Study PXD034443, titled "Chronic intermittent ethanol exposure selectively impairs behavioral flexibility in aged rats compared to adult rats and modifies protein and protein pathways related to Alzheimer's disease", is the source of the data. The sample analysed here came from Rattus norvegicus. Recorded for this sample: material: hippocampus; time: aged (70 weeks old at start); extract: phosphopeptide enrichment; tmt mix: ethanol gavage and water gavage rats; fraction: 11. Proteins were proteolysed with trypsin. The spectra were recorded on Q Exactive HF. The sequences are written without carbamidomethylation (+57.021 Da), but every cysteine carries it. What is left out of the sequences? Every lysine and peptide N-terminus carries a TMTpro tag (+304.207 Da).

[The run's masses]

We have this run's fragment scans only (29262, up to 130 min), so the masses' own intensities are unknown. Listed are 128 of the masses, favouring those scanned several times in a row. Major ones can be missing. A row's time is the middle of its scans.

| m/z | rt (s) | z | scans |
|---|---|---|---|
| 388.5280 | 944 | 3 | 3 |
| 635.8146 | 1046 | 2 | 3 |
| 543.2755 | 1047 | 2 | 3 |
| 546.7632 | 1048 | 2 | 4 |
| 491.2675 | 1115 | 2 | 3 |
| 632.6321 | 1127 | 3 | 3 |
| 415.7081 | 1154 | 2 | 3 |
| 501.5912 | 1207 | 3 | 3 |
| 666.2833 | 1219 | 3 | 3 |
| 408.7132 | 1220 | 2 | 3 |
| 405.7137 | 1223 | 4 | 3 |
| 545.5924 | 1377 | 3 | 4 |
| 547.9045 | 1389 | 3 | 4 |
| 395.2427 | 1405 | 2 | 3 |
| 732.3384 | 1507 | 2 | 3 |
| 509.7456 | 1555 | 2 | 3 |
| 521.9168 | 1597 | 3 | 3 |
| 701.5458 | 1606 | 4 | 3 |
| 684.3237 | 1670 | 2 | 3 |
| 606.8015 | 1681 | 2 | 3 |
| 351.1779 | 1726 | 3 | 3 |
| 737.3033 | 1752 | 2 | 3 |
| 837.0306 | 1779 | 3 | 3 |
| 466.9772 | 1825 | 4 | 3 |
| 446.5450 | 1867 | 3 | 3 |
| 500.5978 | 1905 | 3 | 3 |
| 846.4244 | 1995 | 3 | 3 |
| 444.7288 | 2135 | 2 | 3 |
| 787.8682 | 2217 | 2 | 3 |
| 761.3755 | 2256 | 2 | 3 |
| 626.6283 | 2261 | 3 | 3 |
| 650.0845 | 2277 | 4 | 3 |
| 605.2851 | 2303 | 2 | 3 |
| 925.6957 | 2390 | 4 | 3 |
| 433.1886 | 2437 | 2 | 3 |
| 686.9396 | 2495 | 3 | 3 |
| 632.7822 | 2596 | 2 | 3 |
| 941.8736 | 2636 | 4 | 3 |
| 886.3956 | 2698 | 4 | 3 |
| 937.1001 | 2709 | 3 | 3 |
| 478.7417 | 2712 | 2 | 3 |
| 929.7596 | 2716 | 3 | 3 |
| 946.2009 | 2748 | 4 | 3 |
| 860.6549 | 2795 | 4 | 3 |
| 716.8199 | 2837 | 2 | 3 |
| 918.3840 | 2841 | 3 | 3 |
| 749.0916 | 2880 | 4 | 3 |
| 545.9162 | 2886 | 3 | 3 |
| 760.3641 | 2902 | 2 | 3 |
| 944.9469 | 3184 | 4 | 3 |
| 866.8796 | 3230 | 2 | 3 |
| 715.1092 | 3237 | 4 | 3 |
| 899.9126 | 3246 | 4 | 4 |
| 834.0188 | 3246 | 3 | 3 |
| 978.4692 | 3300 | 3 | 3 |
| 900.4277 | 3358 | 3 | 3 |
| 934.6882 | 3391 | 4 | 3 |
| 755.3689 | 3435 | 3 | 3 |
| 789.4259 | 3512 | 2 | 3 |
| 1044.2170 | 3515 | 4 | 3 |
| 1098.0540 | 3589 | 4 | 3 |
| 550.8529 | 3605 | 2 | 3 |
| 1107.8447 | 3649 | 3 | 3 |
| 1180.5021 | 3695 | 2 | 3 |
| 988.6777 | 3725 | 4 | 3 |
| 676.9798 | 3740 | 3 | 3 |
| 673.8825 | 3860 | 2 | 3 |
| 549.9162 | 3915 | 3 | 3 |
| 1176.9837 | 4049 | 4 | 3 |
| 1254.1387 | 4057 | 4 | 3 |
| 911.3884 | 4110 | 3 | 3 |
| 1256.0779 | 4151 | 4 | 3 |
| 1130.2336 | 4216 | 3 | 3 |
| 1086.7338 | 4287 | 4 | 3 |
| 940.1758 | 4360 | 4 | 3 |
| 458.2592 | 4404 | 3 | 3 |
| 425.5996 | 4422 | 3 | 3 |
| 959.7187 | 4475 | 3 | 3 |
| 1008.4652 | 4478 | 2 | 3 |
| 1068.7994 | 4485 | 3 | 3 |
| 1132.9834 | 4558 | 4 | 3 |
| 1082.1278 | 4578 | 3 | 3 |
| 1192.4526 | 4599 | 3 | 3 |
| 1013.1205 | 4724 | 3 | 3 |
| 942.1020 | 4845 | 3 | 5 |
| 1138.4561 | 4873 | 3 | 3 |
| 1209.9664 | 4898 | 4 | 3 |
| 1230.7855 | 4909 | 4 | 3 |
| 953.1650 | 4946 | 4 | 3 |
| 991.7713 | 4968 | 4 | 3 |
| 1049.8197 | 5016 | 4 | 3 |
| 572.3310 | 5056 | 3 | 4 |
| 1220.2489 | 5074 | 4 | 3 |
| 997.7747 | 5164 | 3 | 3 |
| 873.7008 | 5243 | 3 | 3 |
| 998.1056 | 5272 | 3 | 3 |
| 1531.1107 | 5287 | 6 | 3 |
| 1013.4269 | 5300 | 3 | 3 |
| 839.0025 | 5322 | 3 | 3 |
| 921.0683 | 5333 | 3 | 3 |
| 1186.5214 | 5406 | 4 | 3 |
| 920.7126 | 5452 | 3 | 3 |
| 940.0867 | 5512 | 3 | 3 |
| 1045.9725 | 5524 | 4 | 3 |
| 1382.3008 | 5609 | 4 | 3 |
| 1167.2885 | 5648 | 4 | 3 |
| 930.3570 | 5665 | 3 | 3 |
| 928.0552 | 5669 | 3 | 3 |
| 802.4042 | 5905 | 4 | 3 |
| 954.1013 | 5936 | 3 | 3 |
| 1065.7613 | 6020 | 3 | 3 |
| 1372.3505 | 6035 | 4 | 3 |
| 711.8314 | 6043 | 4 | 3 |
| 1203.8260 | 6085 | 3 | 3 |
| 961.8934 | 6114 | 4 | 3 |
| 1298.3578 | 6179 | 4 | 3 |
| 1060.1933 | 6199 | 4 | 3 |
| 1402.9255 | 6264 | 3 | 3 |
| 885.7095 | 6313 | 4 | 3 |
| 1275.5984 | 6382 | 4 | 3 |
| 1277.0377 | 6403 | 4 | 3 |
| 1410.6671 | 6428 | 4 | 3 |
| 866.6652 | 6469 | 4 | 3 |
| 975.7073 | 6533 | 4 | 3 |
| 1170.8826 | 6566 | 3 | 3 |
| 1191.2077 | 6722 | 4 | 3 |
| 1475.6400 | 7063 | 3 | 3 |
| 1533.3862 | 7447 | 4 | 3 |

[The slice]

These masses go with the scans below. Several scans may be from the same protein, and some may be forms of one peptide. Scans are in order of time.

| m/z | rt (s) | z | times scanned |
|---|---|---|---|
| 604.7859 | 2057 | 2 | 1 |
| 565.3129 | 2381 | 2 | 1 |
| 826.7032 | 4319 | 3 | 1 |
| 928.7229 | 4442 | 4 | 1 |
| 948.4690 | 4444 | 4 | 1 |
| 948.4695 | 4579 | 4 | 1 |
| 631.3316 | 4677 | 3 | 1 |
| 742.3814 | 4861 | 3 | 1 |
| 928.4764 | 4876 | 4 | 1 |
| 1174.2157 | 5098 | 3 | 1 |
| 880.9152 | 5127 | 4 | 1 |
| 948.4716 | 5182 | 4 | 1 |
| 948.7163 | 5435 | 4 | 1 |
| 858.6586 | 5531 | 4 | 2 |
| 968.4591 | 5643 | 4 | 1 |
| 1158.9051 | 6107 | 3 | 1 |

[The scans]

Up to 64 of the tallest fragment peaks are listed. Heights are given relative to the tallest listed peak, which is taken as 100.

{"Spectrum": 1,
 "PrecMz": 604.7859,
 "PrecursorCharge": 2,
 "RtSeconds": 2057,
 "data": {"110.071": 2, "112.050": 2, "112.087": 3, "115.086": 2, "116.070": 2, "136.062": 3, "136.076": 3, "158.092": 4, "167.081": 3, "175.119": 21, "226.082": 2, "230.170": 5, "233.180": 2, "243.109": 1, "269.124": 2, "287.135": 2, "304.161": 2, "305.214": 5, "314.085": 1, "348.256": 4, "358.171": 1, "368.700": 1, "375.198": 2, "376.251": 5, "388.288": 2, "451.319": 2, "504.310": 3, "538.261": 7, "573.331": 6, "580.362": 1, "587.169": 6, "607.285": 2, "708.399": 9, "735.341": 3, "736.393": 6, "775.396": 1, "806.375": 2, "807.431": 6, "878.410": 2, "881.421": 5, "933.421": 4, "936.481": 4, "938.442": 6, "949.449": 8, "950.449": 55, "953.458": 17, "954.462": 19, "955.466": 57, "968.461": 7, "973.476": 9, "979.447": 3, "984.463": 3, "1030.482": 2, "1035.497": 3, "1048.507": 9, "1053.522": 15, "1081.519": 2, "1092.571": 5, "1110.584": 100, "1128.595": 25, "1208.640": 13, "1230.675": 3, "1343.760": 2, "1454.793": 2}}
Possible sequences:
- AQS(ph)YAER: very strong
Assigned peaks: y1 175.119, y2 304.161, y3 375.198, y4 538.261, b1 376.251, b2 504.310, y1-NH3 158.092, y2-NH3 287.135, y3-NH3 358.171, y5-H3PO4 607.285, y6-H3PO4 735.341, b3-H3PO4 573.331, b4-H3PO4 736.393, b5-H3PO4 807.431, b6-H3PO4 936.481, a1 348.256, immonium R-NH3 112.087, immonium Y 136.076, tag ion 305.214

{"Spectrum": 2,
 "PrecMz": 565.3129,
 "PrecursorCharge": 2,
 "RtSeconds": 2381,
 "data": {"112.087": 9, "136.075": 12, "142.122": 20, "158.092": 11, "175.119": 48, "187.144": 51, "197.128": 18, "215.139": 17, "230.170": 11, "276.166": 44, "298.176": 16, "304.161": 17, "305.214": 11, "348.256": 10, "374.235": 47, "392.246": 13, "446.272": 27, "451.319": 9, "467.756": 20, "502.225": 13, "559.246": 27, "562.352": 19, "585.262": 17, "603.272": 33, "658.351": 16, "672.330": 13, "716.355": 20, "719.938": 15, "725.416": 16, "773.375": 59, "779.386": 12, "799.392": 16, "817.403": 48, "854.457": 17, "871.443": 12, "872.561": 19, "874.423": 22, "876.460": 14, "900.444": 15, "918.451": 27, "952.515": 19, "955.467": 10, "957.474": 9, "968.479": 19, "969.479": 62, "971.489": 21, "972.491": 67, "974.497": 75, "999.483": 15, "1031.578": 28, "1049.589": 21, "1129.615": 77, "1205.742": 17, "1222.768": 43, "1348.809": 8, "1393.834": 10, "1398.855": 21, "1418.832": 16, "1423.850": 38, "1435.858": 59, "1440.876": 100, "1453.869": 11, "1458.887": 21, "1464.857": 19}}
Possible sequences:
- SGIYETR: strong
Assigned peaks: y1 175.119, y2 276.166, b1 392.246, b3 562.352, b4 725.416, b5 854.457, y1-NH3 158.092, prec 1129.615, immonium R-NH3 112.087, immonium Y 136.075, tag ion 305.214

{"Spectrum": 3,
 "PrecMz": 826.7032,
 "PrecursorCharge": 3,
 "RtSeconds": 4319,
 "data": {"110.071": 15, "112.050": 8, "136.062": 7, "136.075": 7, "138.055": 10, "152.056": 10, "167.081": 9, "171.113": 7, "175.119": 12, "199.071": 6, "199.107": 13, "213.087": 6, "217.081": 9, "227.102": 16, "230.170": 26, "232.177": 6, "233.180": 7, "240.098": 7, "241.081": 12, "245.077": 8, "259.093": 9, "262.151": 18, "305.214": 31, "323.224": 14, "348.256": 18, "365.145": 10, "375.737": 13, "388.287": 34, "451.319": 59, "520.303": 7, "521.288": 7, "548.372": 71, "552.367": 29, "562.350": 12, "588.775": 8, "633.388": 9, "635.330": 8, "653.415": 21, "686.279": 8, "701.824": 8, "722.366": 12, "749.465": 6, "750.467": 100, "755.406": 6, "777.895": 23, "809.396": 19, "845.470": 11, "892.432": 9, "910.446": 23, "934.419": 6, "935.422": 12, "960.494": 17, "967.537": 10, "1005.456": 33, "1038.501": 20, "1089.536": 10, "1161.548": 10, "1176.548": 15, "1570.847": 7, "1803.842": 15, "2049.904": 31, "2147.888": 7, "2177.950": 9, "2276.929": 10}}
Possible sequences:
- TNLT(ph)EDEEGVASENQVDSR at M+1: strong
Assigned peaks: y1 175.119, y2 262.151, y8 934.419, y9 1005.456, y11 1161.548, b2 520.303, b3 633.388, b5-H3PO4 845.470, b6-H3PO4 960.494, b7-H3PO4 1089.536, tag ion 305.214, y8 M+1 935.422

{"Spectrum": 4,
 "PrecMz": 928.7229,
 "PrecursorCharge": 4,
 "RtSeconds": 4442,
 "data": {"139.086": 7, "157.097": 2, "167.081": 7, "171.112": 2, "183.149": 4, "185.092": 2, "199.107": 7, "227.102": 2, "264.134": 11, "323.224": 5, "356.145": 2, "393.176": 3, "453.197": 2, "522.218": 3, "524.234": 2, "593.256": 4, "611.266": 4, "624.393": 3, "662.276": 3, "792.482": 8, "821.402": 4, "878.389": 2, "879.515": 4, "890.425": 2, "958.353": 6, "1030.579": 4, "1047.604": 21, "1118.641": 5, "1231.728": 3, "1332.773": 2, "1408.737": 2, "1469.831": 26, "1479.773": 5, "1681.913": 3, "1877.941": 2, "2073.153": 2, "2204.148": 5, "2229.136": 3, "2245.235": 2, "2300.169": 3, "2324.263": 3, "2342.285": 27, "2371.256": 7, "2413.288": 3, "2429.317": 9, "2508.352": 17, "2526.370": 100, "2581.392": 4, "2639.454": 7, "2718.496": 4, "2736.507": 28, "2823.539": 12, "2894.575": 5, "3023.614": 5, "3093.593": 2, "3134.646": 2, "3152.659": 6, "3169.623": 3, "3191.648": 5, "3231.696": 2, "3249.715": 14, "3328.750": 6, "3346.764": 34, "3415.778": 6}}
Possible sequences:
- TPSPPEEASPLPS(ph)PTASPN(deam)HTLAPASPAPVRPR: moderate
- TPS(ph)PPEEASPLPSPTASPNHTLAPASPAPVRPR at M+1: very weak
Assigned peaks for the first candidate: y5 624.393, y7 792.482, y8 879.515, y10 1047.604, y11 1118.641, y12 1231.728, y13 1332.773, y14 1469.831, y16 1681.913, y10-NH3 1030.579, y22-H3PO4 2204.148

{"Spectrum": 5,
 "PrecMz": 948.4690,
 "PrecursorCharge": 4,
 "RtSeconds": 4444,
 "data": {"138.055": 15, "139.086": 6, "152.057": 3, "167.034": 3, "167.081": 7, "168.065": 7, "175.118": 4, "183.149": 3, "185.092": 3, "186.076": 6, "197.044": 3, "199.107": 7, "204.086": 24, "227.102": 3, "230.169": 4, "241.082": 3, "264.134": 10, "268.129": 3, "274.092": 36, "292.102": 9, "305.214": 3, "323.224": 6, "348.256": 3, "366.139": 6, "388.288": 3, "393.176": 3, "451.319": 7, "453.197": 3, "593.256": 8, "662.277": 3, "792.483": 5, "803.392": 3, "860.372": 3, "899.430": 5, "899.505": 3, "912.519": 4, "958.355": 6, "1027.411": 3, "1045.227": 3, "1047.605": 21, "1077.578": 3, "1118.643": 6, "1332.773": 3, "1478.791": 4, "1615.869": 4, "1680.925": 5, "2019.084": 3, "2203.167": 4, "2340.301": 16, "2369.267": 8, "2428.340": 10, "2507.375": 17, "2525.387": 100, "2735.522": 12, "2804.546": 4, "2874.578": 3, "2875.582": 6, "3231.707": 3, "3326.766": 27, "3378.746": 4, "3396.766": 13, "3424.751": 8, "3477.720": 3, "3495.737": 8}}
Possible sequences:
- TPS(ph)PPEEASPLPSPTAS(ph)PNHTLAPASPAPVRPR: very weak
- TPS(ph)PPEEASPLPS(ph)PTASPNHTLAPASPAPVRPR: very weak
- T(ph)PSPPEEASPLPSPTAS(ph)PNHTLAPASPAPVRPR: very weak
- TPS(ph)PPEEAS(ph)PLPSPTASPNHTLAPASPAPVRPR: very weak
The peaks do not settle the modification site.
Assigned peaks for the first candidate: y1 175.118, y7 792.483, y10 1047.605, y11 1118.643, y13 1332.773, y16 1680.925, y20-H3PO4 2019.084, y22-H3PO4 2203.167, tag ion 305.214

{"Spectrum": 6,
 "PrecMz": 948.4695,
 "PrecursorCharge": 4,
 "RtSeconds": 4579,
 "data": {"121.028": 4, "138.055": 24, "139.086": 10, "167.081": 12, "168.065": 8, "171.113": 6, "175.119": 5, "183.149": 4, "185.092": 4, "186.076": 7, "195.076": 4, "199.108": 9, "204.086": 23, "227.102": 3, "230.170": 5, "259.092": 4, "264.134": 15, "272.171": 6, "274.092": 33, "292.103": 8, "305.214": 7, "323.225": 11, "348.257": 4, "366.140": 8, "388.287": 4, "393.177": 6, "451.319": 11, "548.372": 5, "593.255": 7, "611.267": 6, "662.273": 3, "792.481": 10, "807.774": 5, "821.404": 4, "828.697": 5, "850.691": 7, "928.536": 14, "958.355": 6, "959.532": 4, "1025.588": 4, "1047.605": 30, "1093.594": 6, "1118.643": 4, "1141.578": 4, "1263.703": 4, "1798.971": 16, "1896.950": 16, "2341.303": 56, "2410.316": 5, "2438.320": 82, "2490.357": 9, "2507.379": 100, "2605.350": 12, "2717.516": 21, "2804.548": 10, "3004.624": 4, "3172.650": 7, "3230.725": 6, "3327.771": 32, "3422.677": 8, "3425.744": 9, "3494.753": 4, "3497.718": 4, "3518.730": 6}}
Possible sequences:
- TPS(ph)PPEEAS(ph)PLPSPTASPNHTLAPASPAPVRPR: very weak
- TPS(ph)PPEEASPLPSPTAS(ph)PNHTLAPASPAPVRPR: very weak
- TPS(ph)PPEEASPLPS(ph)PTASPNHTLAPASPAPVRPR: very weak
The peaks do not settle the modification site.
Assigned peaks for the first candidate: y1 175.119, y2 272.171, y7 792.481, y10 1047.605, y11 1118.643, tag ion 305.214

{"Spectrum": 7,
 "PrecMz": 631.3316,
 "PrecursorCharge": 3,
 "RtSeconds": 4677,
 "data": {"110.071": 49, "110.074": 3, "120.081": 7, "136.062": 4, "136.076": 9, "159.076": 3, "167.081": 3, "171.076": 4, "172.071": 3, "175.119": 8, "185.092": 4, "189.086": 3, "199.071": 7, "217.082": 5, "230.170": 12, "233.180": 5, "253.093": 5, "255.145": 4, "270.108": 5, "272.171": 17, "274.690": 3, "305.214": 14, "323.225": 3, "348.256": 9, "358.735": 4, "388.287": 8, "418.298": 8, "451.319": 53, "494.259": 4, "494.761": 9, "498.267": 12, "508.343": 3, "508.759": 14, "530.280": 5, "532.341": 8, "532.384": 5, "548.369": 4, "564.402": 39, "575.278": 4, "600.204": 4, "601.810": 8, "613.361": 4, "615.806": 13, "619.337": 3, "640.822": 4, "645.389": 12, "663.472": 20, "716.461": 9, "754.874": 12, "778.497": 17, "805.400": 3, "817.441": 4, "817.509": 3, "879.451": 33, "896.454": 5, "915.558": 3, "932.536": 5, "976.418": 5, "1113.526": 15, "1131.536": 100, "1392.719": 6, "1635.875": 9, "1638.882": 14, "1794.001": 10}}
Possible sequences:
- LNYS(ph)DHDVIK: very strong
Assigned peaks: y1 451.319, y2 564.402, y3 663.472, y4 778.497, y5 915.558, b1 418.298, b2 532.341, b5-H3PO4 879.451, b6-H3PO4++ 508.759, b7-H3PO4 1131.536, b8-H3PO4++ 615.806, int(DH) 253.093, immonium H 110.071, immonium Y 136.076, tag ion 305.214

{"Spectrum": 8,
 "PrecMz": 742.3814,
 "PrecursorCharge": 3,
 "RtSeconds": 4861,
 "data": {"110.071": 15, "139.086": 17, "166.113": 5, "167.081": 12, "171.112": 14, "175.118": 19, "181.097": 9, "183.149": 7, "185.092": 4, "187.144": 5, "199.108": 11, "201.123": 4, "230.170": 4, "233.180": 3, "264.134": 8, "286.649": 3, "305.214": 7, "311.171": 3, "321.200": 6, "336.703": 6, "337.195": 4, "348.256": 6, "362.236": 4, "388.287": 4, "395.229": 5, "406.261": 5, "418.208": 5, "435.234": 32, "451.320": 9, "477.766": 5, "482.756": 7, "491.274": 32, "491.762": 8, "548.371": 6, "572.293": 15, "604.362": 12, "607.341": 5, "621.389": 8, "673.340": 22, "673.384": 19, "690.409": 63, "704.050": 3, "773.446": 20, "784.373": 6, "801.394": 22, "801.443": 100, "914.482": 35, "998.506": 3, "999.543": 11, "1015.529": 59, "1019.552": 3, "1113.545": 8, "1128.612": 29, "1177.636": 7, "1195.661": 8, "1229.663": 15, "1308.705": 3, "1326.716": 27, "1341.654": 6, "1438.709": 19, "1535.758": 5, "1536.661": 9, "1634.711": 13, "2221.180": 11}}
Possible sequences:
- GELS(ph)QPTLTIQTHPYR: very strong
Assigned peaks: y1 175.118, y3 435.234, y4 572.293, y4++ 286.649, y5 673.340, y6 801.394, y7 914.482, y8 1015.529, y9 1128.612, y10 1229.663, y11 1326.716, b1 362.236, b2 491.274, b3 604.362, y3-NH3 418.208, y6-NH3 784.373, y8-NH3 998.506, y11-H2O 1308.705, b4-H3PO4 673.384, b5-H3PO4 801.443, b7-H3PO4 999.543, b11-NH3 1535.758, int(PT-CO) 171.112, int(PT-H2O) 181.097, int(PT) 199.108, immonium H 110.071, tag ion 305.214

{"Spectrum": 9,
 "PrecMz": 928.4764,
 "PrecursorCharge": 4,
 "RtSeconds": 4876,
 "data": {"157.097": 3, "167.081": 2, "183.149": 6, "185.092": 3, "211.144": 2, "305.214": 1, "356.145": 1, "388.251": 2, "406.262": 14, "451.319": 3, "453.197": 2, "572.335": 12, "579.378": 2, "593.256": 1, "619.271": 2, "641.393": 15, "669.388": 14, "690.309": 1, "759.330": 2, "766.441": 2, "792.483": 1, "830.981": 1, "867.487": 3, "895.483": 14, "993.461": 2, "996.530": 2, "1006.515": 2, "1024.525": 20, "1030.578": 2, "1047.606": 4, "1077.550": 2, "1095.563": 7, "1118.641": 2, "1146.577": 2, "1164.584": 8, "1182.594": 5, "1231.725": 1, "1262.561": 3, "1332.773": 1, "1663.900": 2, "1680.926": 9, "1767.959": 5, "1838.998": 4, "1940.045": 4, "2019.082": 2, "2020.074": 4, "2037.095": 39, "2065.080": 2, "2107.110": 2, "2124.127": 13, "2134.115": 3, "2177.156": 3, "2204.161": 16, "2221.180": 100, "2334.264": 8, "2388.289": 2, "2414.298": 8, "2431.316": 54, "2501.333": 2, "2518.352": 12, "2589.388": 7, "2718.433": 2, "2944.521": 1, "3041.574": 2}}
Possible sequences:
- TPS(ph)PPEEASPLPSPTASPNHTLAPASPAPVRPR: strong
- T(ph)PSPPEEASPLPSPTASPNHTLAPASPAPVRPR: very weak
The peaks do not settle the modification site.
Assigned peaks for the first candidate: y7 792.483, y10 1047.606, y11 1118.641, y12 1231.725, y13 1332.773, y16 1680.926, y17 1767.959, y18 1838.998, y19 1940.045, y20 2037.095, y21 2124.127, y22 2221.180, y23 2334.264, y24 2431.316, y25 2518.352, y26 2589.388, y27 2718.433, y29 2944.521, y30 3041.574, b1 406.262, b6 993.461, y10-NH3 1030.578, y16-NH3 1663.900, y20-H2O 2019.082, y20-NH3 2020.074, y21-NH3 2107.110, y22-NH3 2204.161, y24-NH3 2414.298, y25-NH3 2501.333, b3-H3PO4 572.335, b4-H3PO4 669.388, b5-H3PO4 766.441, b6-H3PO4 895.483, b7-H3PO4 1024.525, b8-H3PO4 1095.563, b9-H3PO4 1182.594, b9-H2O 1262.561, int(SP-CO) 157.097, int(SP-H2O) 167.081, int(PL-CO) 183.149, int(SP) 185.092, int(PL) 211.144, int(PEE) 356.145, int(PPEE) 453.197, tag ion 305.214

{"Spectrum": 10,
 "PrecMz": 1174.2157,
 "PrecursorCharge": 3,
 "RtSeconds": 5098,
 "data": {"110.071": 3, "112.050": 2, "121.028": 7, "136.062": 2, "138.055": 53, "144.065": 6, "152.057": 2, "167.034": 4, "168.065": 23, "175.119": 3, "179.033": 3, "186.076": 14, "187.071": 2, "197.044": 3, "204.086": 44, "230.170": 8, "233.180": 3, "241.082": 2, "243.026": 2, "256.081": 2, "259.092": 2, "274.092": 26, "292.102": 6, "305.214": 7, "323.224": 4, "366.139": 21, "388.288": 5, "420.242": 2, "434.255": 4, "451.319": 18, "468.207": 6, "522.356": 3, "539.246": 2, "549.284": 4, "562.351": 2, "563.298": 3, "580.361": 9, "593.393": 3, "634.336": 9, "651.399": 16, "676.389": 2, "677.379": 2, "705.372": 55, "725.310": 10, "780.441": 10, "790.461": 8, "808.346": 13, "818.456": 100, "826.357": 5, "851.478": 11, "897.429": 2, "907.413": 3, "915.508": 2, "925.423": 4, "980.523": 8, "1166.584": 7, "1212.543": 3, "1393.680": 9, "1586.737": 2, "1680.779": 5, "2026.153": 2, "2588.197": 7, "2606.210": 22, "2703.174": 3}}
Possible sequences:
- EEAAIPPGTDAGETVGTEGS(ph)TGEEAEAEK: moderate
- EEAAIPPGTDAGETVGTEGST(ph)GEEAEAEK: very weak
- EEAAIPPGTDAGETVGT(ph)EGSTGEEAEAEK: very weak
The peaks do not settle the modification site.
Assigned peaks for the first candidate: y1 451.319, y2 580.361, y3 651.399, y4 780.441, y5 851.478, y6 980.523, y8 1166.584, y24 2703.174, b1 434.255, b2 563.298, b3 634.336, b4 705.372, b5 818.456, b6 915.508, y2-H2O 562.351, y11-H3PO4 1393.680, y14-H3PO4 1680.779, a4 677.379, a5 790.461, int(DA) 187.071, int(EE-H2O) 241.082, int(EE) 259.092, int(PPGTD) 468.207, int(PPGTDA) 539.246, tag ion 305.214

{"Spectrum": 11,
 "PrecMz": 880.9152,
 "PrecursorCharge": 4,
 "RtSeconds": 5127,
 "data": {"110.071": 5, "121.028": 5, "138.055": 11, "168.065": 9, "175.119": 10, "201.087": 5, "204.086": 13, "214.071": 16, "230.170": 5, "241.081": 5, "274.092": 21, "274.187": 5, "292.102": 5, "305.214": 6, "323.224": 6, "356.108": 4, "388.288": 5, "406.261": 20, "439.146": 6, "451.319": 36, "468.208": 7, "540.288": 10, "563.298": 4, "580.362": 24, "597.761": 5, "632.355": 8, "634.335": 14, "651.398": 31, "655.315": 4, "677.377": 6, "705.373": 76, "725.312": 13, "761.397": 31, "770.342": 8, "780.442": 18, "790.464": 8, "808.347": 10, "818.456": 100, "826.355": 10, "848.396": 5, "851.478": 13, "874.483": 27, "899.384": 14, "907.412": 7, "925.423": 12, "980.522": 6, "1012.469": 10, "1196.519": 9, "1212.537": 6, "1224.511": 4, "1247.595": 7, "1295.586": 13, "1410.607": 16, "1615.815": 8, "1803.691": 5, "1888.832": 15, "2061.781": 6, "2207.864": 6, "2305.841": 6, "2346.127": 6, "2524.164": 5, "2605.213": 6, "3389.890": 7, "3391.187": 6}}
Possible sequences:
- EEAAIPPGTDAGETVGTEGS(ph)TGEEAEAEK: very weak
- EEAAIPPGT(ph)DAGETVGTEGSTGEEAEAEK: very weak
- EEAAIPPGTDAGET(ph)VGTEGSTGEEAEAEK: very weak
- EEAAIPPGTDAGETVGT(ph)EGSTGEEAEAEK: very weak
The peaks do not settle the modification site.
Assigned peaks for the first candidate: y1 451.319, y2 580.362, y3 651.398, y4 780.442, y5 851.478, y6 980.522, b2 563.298, b3 634.335, b4 705.373, b5 818.456, y24-H3PO4 2605.213, a1 406.261, a4 677.377, a5 790.464, int(EA) 201.087, int(PPGTD) 468.208, tag ion 305.214

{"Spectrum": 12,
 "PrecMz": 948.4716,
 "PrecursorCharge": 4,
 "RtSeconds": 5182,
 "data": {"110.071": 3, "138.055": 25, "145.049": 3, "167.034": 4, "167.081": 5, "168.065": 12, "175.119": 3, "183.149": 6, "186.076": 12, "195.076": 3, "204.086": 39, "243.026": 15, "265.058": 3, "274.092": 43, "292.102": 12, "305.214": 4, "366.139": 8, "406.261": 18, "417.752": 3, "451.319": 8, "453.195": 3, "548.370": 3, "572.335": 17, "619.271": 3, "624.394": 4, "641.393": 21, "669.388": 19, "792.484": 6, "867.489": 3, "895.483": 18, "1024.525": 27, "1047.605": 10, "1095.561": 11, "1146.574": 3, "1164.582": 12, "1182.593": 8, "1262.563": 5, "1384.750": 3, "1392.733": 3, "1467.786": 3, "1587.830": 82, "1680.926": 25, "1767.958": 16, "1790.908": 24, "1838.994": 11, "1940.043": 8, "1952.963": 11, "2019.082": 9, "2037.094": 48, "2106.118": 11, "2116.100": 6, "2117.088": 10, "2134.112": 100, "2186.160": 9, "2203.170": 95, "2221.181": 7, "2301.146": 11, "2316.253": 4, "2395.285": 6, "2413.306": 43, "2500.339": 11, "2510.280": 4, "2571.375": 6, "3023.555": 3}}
Compared with scan 9, the neutral mass is about 79.98 Da heavier. Shared peaks include scan 9's b1, y7, y10, y16, y17, y18, y19 and y20. Moved by the same mass: that scan's y22 to 2301.146.
Possible sequences:
- TPS(ph)PPEEASPLPS(ph)PTASPNHTLAPASPAPVRPR: very strong
Assigned peaks: y1 175.119, y5 624.394, y7 792.484, y10 1047.605, y16 1680.926, y17 1767.958, y18 1838.994, y19 1940.043, y20 2037.094, y22 2301.146, b1 406.261, y20-H2O 2019.082, y21-H3PO4 2106.118, y22-H3PO4 2203.170, y23-H3PO4 2316.253, y24-H3PO4 2413.306, y25-H3PO4 2500.339, y26-H3PO4 2571.375, y30-H3PO4 3023.555, b3-H3PO4 572.335, b4-H3PO4 669.388, b6-H3PO4 895.483, b7-H3PO4 1024.525, b8-H3PO4 1095.561, b9-H3PO4 1182.593, b9-H2O 1262.563, b11-H3PO4 1392.733, int(PS(ph)) 265.058, int(PPEE) 453.195, immonium H 110.071, tag ion 305.214

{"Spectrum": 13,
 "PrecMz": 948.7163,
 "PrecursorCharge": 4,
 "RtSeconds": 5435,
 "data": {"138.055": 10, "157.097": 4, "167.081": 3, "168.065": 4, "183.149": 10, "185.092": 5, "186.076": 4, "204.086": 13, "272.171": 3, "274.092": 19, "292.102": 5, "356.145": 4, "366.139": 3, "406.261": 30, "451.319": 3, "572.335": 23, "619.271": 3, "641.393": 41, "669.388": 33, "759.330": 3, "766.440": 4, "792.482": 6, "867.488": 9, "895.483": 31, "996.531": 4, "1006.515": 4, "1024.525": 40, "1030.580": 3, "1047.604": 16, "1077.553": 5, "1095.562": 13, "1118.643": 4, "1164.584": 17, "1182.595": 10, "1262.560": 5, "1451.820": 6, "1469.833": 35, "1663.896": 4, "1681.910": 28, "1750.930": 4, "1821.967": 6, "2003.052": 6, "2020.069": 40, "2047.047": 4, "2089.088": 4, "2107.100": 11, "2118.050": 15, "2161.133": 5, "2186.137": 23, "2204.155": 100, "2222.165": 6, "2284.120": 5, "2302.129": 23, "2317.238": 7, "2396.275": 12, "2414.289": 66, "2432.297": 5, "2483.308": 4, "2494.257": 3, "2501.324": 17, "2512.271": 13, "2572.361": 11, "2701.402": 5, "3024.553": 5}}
Compared with scan 12, this peptide measures about 0.98 Da heavier. Recurring here: that scan's b1, y7 and y10. Moved by the same mass: scan 12's y16 to 1681.910.
Possible sequences:
- TPS(ph)PPEEAS(ph)PLPSPTASPN(deam)HTLAPASPAPVRPR: strong
Assigned peaks: y2 272.171, y7 792.482, y10 1047.604, y11 1118.643, y14 1469.833, y16 1681.910, y22 2222.165, y24 2432.297, b1 406.261, y10-NH3 1030.580, y14-H2O 1451.820, y16-H2O 1663.896, y17-H2O 1750.930, y18-H2O 1821.967, y20-H2O 2020.069, y21-H2O 2107.100, y22-H2O 2204.155, y23-H2O 2317.238, y24-H2O 2414.289, y25-H3PO4 2501.324, y26-H3PO4 2572.361, y27-H3PO4 2701.402, y30-H3PO4 3024.553, b3-H3PO4 572.335, b4-H3PO4 669.388, b5-H3PO4 766.440, b6-H3PO4 895.483, b7-H3PO4 1024.525, b8-H3PO4 1095.562, b9-H3PO4 1262.560, int(PS-CO) 157.097, int(PS-H2O) 167.081, int(PS) 185.092, int(PEE) 356.145

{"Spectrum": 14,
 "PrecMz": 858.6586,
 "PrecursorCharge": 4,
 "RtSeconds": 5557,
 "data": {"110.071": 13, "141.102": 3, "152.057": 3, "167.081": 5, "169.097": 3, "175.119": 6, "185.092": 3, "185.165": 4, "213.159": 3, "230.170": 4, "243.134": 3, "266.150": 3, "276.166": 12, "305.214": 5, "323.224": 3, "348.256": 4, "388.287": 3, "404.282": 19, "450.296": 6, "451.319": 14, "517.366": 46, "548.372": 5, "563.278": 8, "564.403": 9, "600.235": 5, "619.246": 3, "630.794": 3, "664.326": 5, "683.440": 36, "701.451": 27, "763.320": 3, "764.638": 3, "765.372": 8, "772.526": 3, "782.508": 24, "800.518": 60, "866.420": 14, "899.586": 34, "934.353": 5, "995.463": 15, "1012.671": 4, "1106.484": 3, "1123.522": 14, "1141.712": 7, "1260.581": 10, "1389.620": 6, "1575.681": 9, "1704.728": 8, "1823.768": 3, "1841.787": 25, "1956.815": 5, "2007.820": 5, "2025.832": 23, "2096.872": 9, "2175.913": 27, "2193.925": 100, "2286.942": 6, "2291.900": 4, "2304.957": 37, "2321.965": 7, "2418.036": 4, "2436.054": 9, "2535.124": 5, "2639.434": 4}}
Possible sequences:
- VIPSVVIEPAS(ph)NHEGEEHQETTTGTETR: very strong
Assigned peaks: y1 175.119, y2 276.166, y5 563.278, y6 664.326, y7 765.372, y8 866.420, y9 995.463, y10 1123.522, y11 1260.581, y11++ 630.794, y12 1389.620, y14 1575.681, y15 1704.728, y16 1841.787, b1 404.282, b2 517.366, b4 701.451, b5 800.518, b6 899.586, b7 1012.671, b8 1141.712, y10-NH3 1106.484, y16-H2O 1823.768, y21-H3PO4 2321.965, b4-H2O 683.440, b5-H2O 782.508, a5 772.526, int(PA-CO) 141.102, int(PS-H2O) 167.081, int(PA) 169.097, int(PS) 185.092, int(VI-CO) 185.165, int(VI) 213.159, int(IE) 243.134, immonium H 110.071, tag ion 305.214

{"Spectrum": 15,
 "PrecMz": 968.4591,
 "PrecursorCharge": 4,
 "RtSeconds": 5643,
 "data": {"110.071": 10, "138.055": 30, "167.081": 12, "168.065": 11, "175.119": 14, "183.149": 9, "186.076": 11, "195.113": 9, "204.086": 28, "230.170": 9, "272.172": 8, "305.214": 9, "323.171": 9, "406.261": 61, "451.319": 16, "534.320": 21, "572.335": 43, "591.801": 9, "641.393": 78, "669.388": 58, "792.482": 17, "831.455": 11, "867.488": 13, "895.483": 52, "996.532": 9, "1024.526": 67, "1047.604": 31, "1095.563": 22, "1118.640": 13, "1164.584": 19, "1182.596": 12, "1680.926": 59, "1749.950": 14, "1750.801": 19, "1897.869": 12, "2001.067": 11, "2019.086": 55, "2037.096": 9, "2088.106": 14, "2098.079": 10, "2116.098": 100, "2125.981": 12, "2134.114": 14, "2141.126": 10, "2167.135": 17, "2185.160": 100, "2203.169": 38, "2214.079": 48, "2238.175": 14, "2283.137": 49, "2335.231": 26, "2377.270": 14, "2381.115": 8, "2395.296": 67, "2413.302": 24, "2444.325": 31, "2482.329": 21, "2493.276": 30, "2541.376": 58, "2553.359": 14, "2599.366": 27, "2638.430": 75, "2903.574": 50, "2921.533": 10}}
Relative to scan 12, this peptide measures about 79.95 Da heavier. Shared peaks include that scan's b1, y1, y7, y10 and y16. Shifted by that mass: that scan's y22 to 2381.115.
Possible sequences:
- TPS(ph)PPEEASPLPS(ph)PTAS(ph)PNHTLAPASPAPVRPR: strong
Assigned peaks: y1 175.119, y2 272.172, y7 792.482, y10 1047.604, y11 1118.640, y16 1680.926, y22 2381.115, b1 406.261, y17-H3PO4 1749.950, y20-H3PO4 2019.086, y22-H3PO4 2283.137, y24-H3PO4 2493.276, b3-H3PO4 572.335, b4-H3PO4 669.388, b6-H3PO4 895.483, b7-H3PO4 1024.526, b8-H3PO4 1095.563, b9-H3PO4 1182.596, immonium H 110.071, tag ion 305.214

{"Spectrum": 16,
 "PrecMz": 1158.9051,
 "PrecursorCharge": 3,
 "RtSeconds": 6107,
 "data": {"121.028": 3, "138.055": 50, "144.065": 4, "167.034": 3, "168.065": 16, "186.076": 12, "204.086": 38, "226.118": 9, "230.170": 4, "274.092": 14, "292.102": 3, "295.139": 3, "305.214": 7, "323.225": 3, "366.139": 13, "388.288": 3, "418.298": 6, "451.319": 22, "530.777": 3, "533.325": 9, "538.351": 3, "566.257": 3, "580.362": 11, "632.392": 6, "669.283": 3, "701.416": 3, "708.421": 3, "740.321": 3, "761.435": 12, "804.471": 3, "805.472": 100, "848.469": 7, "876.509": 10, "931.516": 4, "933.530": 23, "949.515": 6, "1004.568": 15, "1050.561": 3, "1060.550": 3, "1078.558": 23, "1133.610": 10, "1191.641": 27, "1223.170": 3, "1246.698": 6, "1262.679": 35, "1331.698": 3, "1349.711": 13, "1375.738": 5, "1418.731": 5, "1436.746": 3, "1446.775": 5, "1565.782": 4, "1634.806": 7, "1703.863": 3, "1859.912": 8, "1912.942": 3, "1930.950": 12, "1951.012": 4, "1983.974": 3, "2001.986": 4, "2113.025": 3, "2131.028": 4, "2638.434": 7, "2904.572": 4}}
Possible sequences:
- IDVESTELASSES(ph)PQAAELEAGAPQEK: very strong
Assigned peaks: y1 451.319, y2 580.362, y3 708.421, y4 805.472, y5 876.509, y6 933.530, y7 1004.568, y8 1133.610, y9 1246.698, y10 1375.738, y11 1446.775, b1 418.298, b2 533.325, b3 632.392, b4 761.435, b5 848.469, b6 949.515, b7 1078.558, b8 1191.641, b9 1262.679, b10 1349.711, b11 1436.746, b12 1565.782, b7-H2O 1060.550, b10-H2O 1331.698, b11-H2O 1418.731, b13-H3PO4 1634.806, b15-H3PO4 1859.912, b16-H3PO4 1930.950, b17-H3PO4 2001.986, b18-H3PO4 2131.028, a7 1050.561, int(PQ) 226.118, tag ion 305.214

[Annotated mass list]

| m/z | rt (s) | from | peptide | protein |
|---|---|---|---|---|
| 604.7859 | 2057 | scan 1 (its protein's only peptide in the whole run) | AQS(ph)YAER | Prpsap1 (rests on one peptide) |
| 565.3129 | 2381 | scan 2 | SGIYETR | Ap2m1 |
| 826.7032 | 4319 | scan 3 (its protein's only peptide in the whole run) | TNLT(ph)EDEEGVASENQVDSR at M+1 | Tut7 (rests on one peptide) |
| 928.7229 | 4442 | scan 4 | TPSPPEEASPLPS(ph)PTASPN(deam)HTLAPASPAPVRPR (uncertain) | Amph, if the peptide is right |
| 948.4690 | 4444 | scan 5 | TPS(ph)PPEEASPLPSPTAS(ph)PNHTLAPASPAPVRPR (only a guess) | Amph, if the peptide is right |
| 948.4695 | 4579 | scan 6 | TPS(ph)PPEEAS(ph)PLPSPTASPNHTLAPASPAPVRPR (only a guess) | Amph, if the peptide is right |
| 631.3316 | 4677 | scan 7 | LNYS(ph)DHDVIK | Ap2m1 |
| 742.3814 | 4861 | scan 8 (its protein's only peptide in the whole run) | GELS(ph)QPTLTIQTHPYR | Ptprt (rests on one peptide) |
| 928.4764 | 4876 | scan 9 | TPS(ph)PPEEASPLPSPTASPNHTLAPASPAPVRPR (site uncertain) | Amph |
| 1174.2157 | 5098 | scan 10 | EEAAIPPGTDAGETVGTEGS(ph)TGEEAEAEK (site uncertain) | Amph |
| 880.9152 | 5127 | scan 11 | EEAAIPPGTDAGETVGTEGS(ph)TGEEAEAEK (only a guess) | Amph, if the peptide is right |
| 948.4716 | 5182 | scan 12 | TPS(ph)PPEEASPLPS(ph)PTASPNHTLAPASPAPVRPR | Amph |
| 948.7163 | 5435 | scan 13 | TPS(ph)PPEEAS(ph)PLPSPTASPN(deam)HTLAPASPAPVRPR | Amph |
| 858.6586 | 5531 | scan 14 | VIPSVVIEPAS(ph)NHEGEEHQETTTGTETR | Amph |
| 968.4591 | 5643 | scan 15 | TPS(ph)PPEEASPLPS(ph)PTAS(ph)PNHTLAPASPAPVRPR | Amph |
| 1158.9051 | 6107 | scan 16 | IDVESTELASSES(ph)PQAAELEAGAPQEK | Amph |

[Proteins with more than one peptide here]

- Scans 2 and 7: 2 peptides of AP-2 complex subunit mu (Ap2m1, P84092). These scans cover residues 411-420 and 428-434 of its 435 residues.
- Scans 9, 10, 12, 13, 14, 15 and 16: 4 peptides of Amphiphysin (Amph, O08838). These scans cover residues 260-292, 458-486 and 502-556 of its 683 residues. Scans 4, 5, 6 and 11 may belong here too.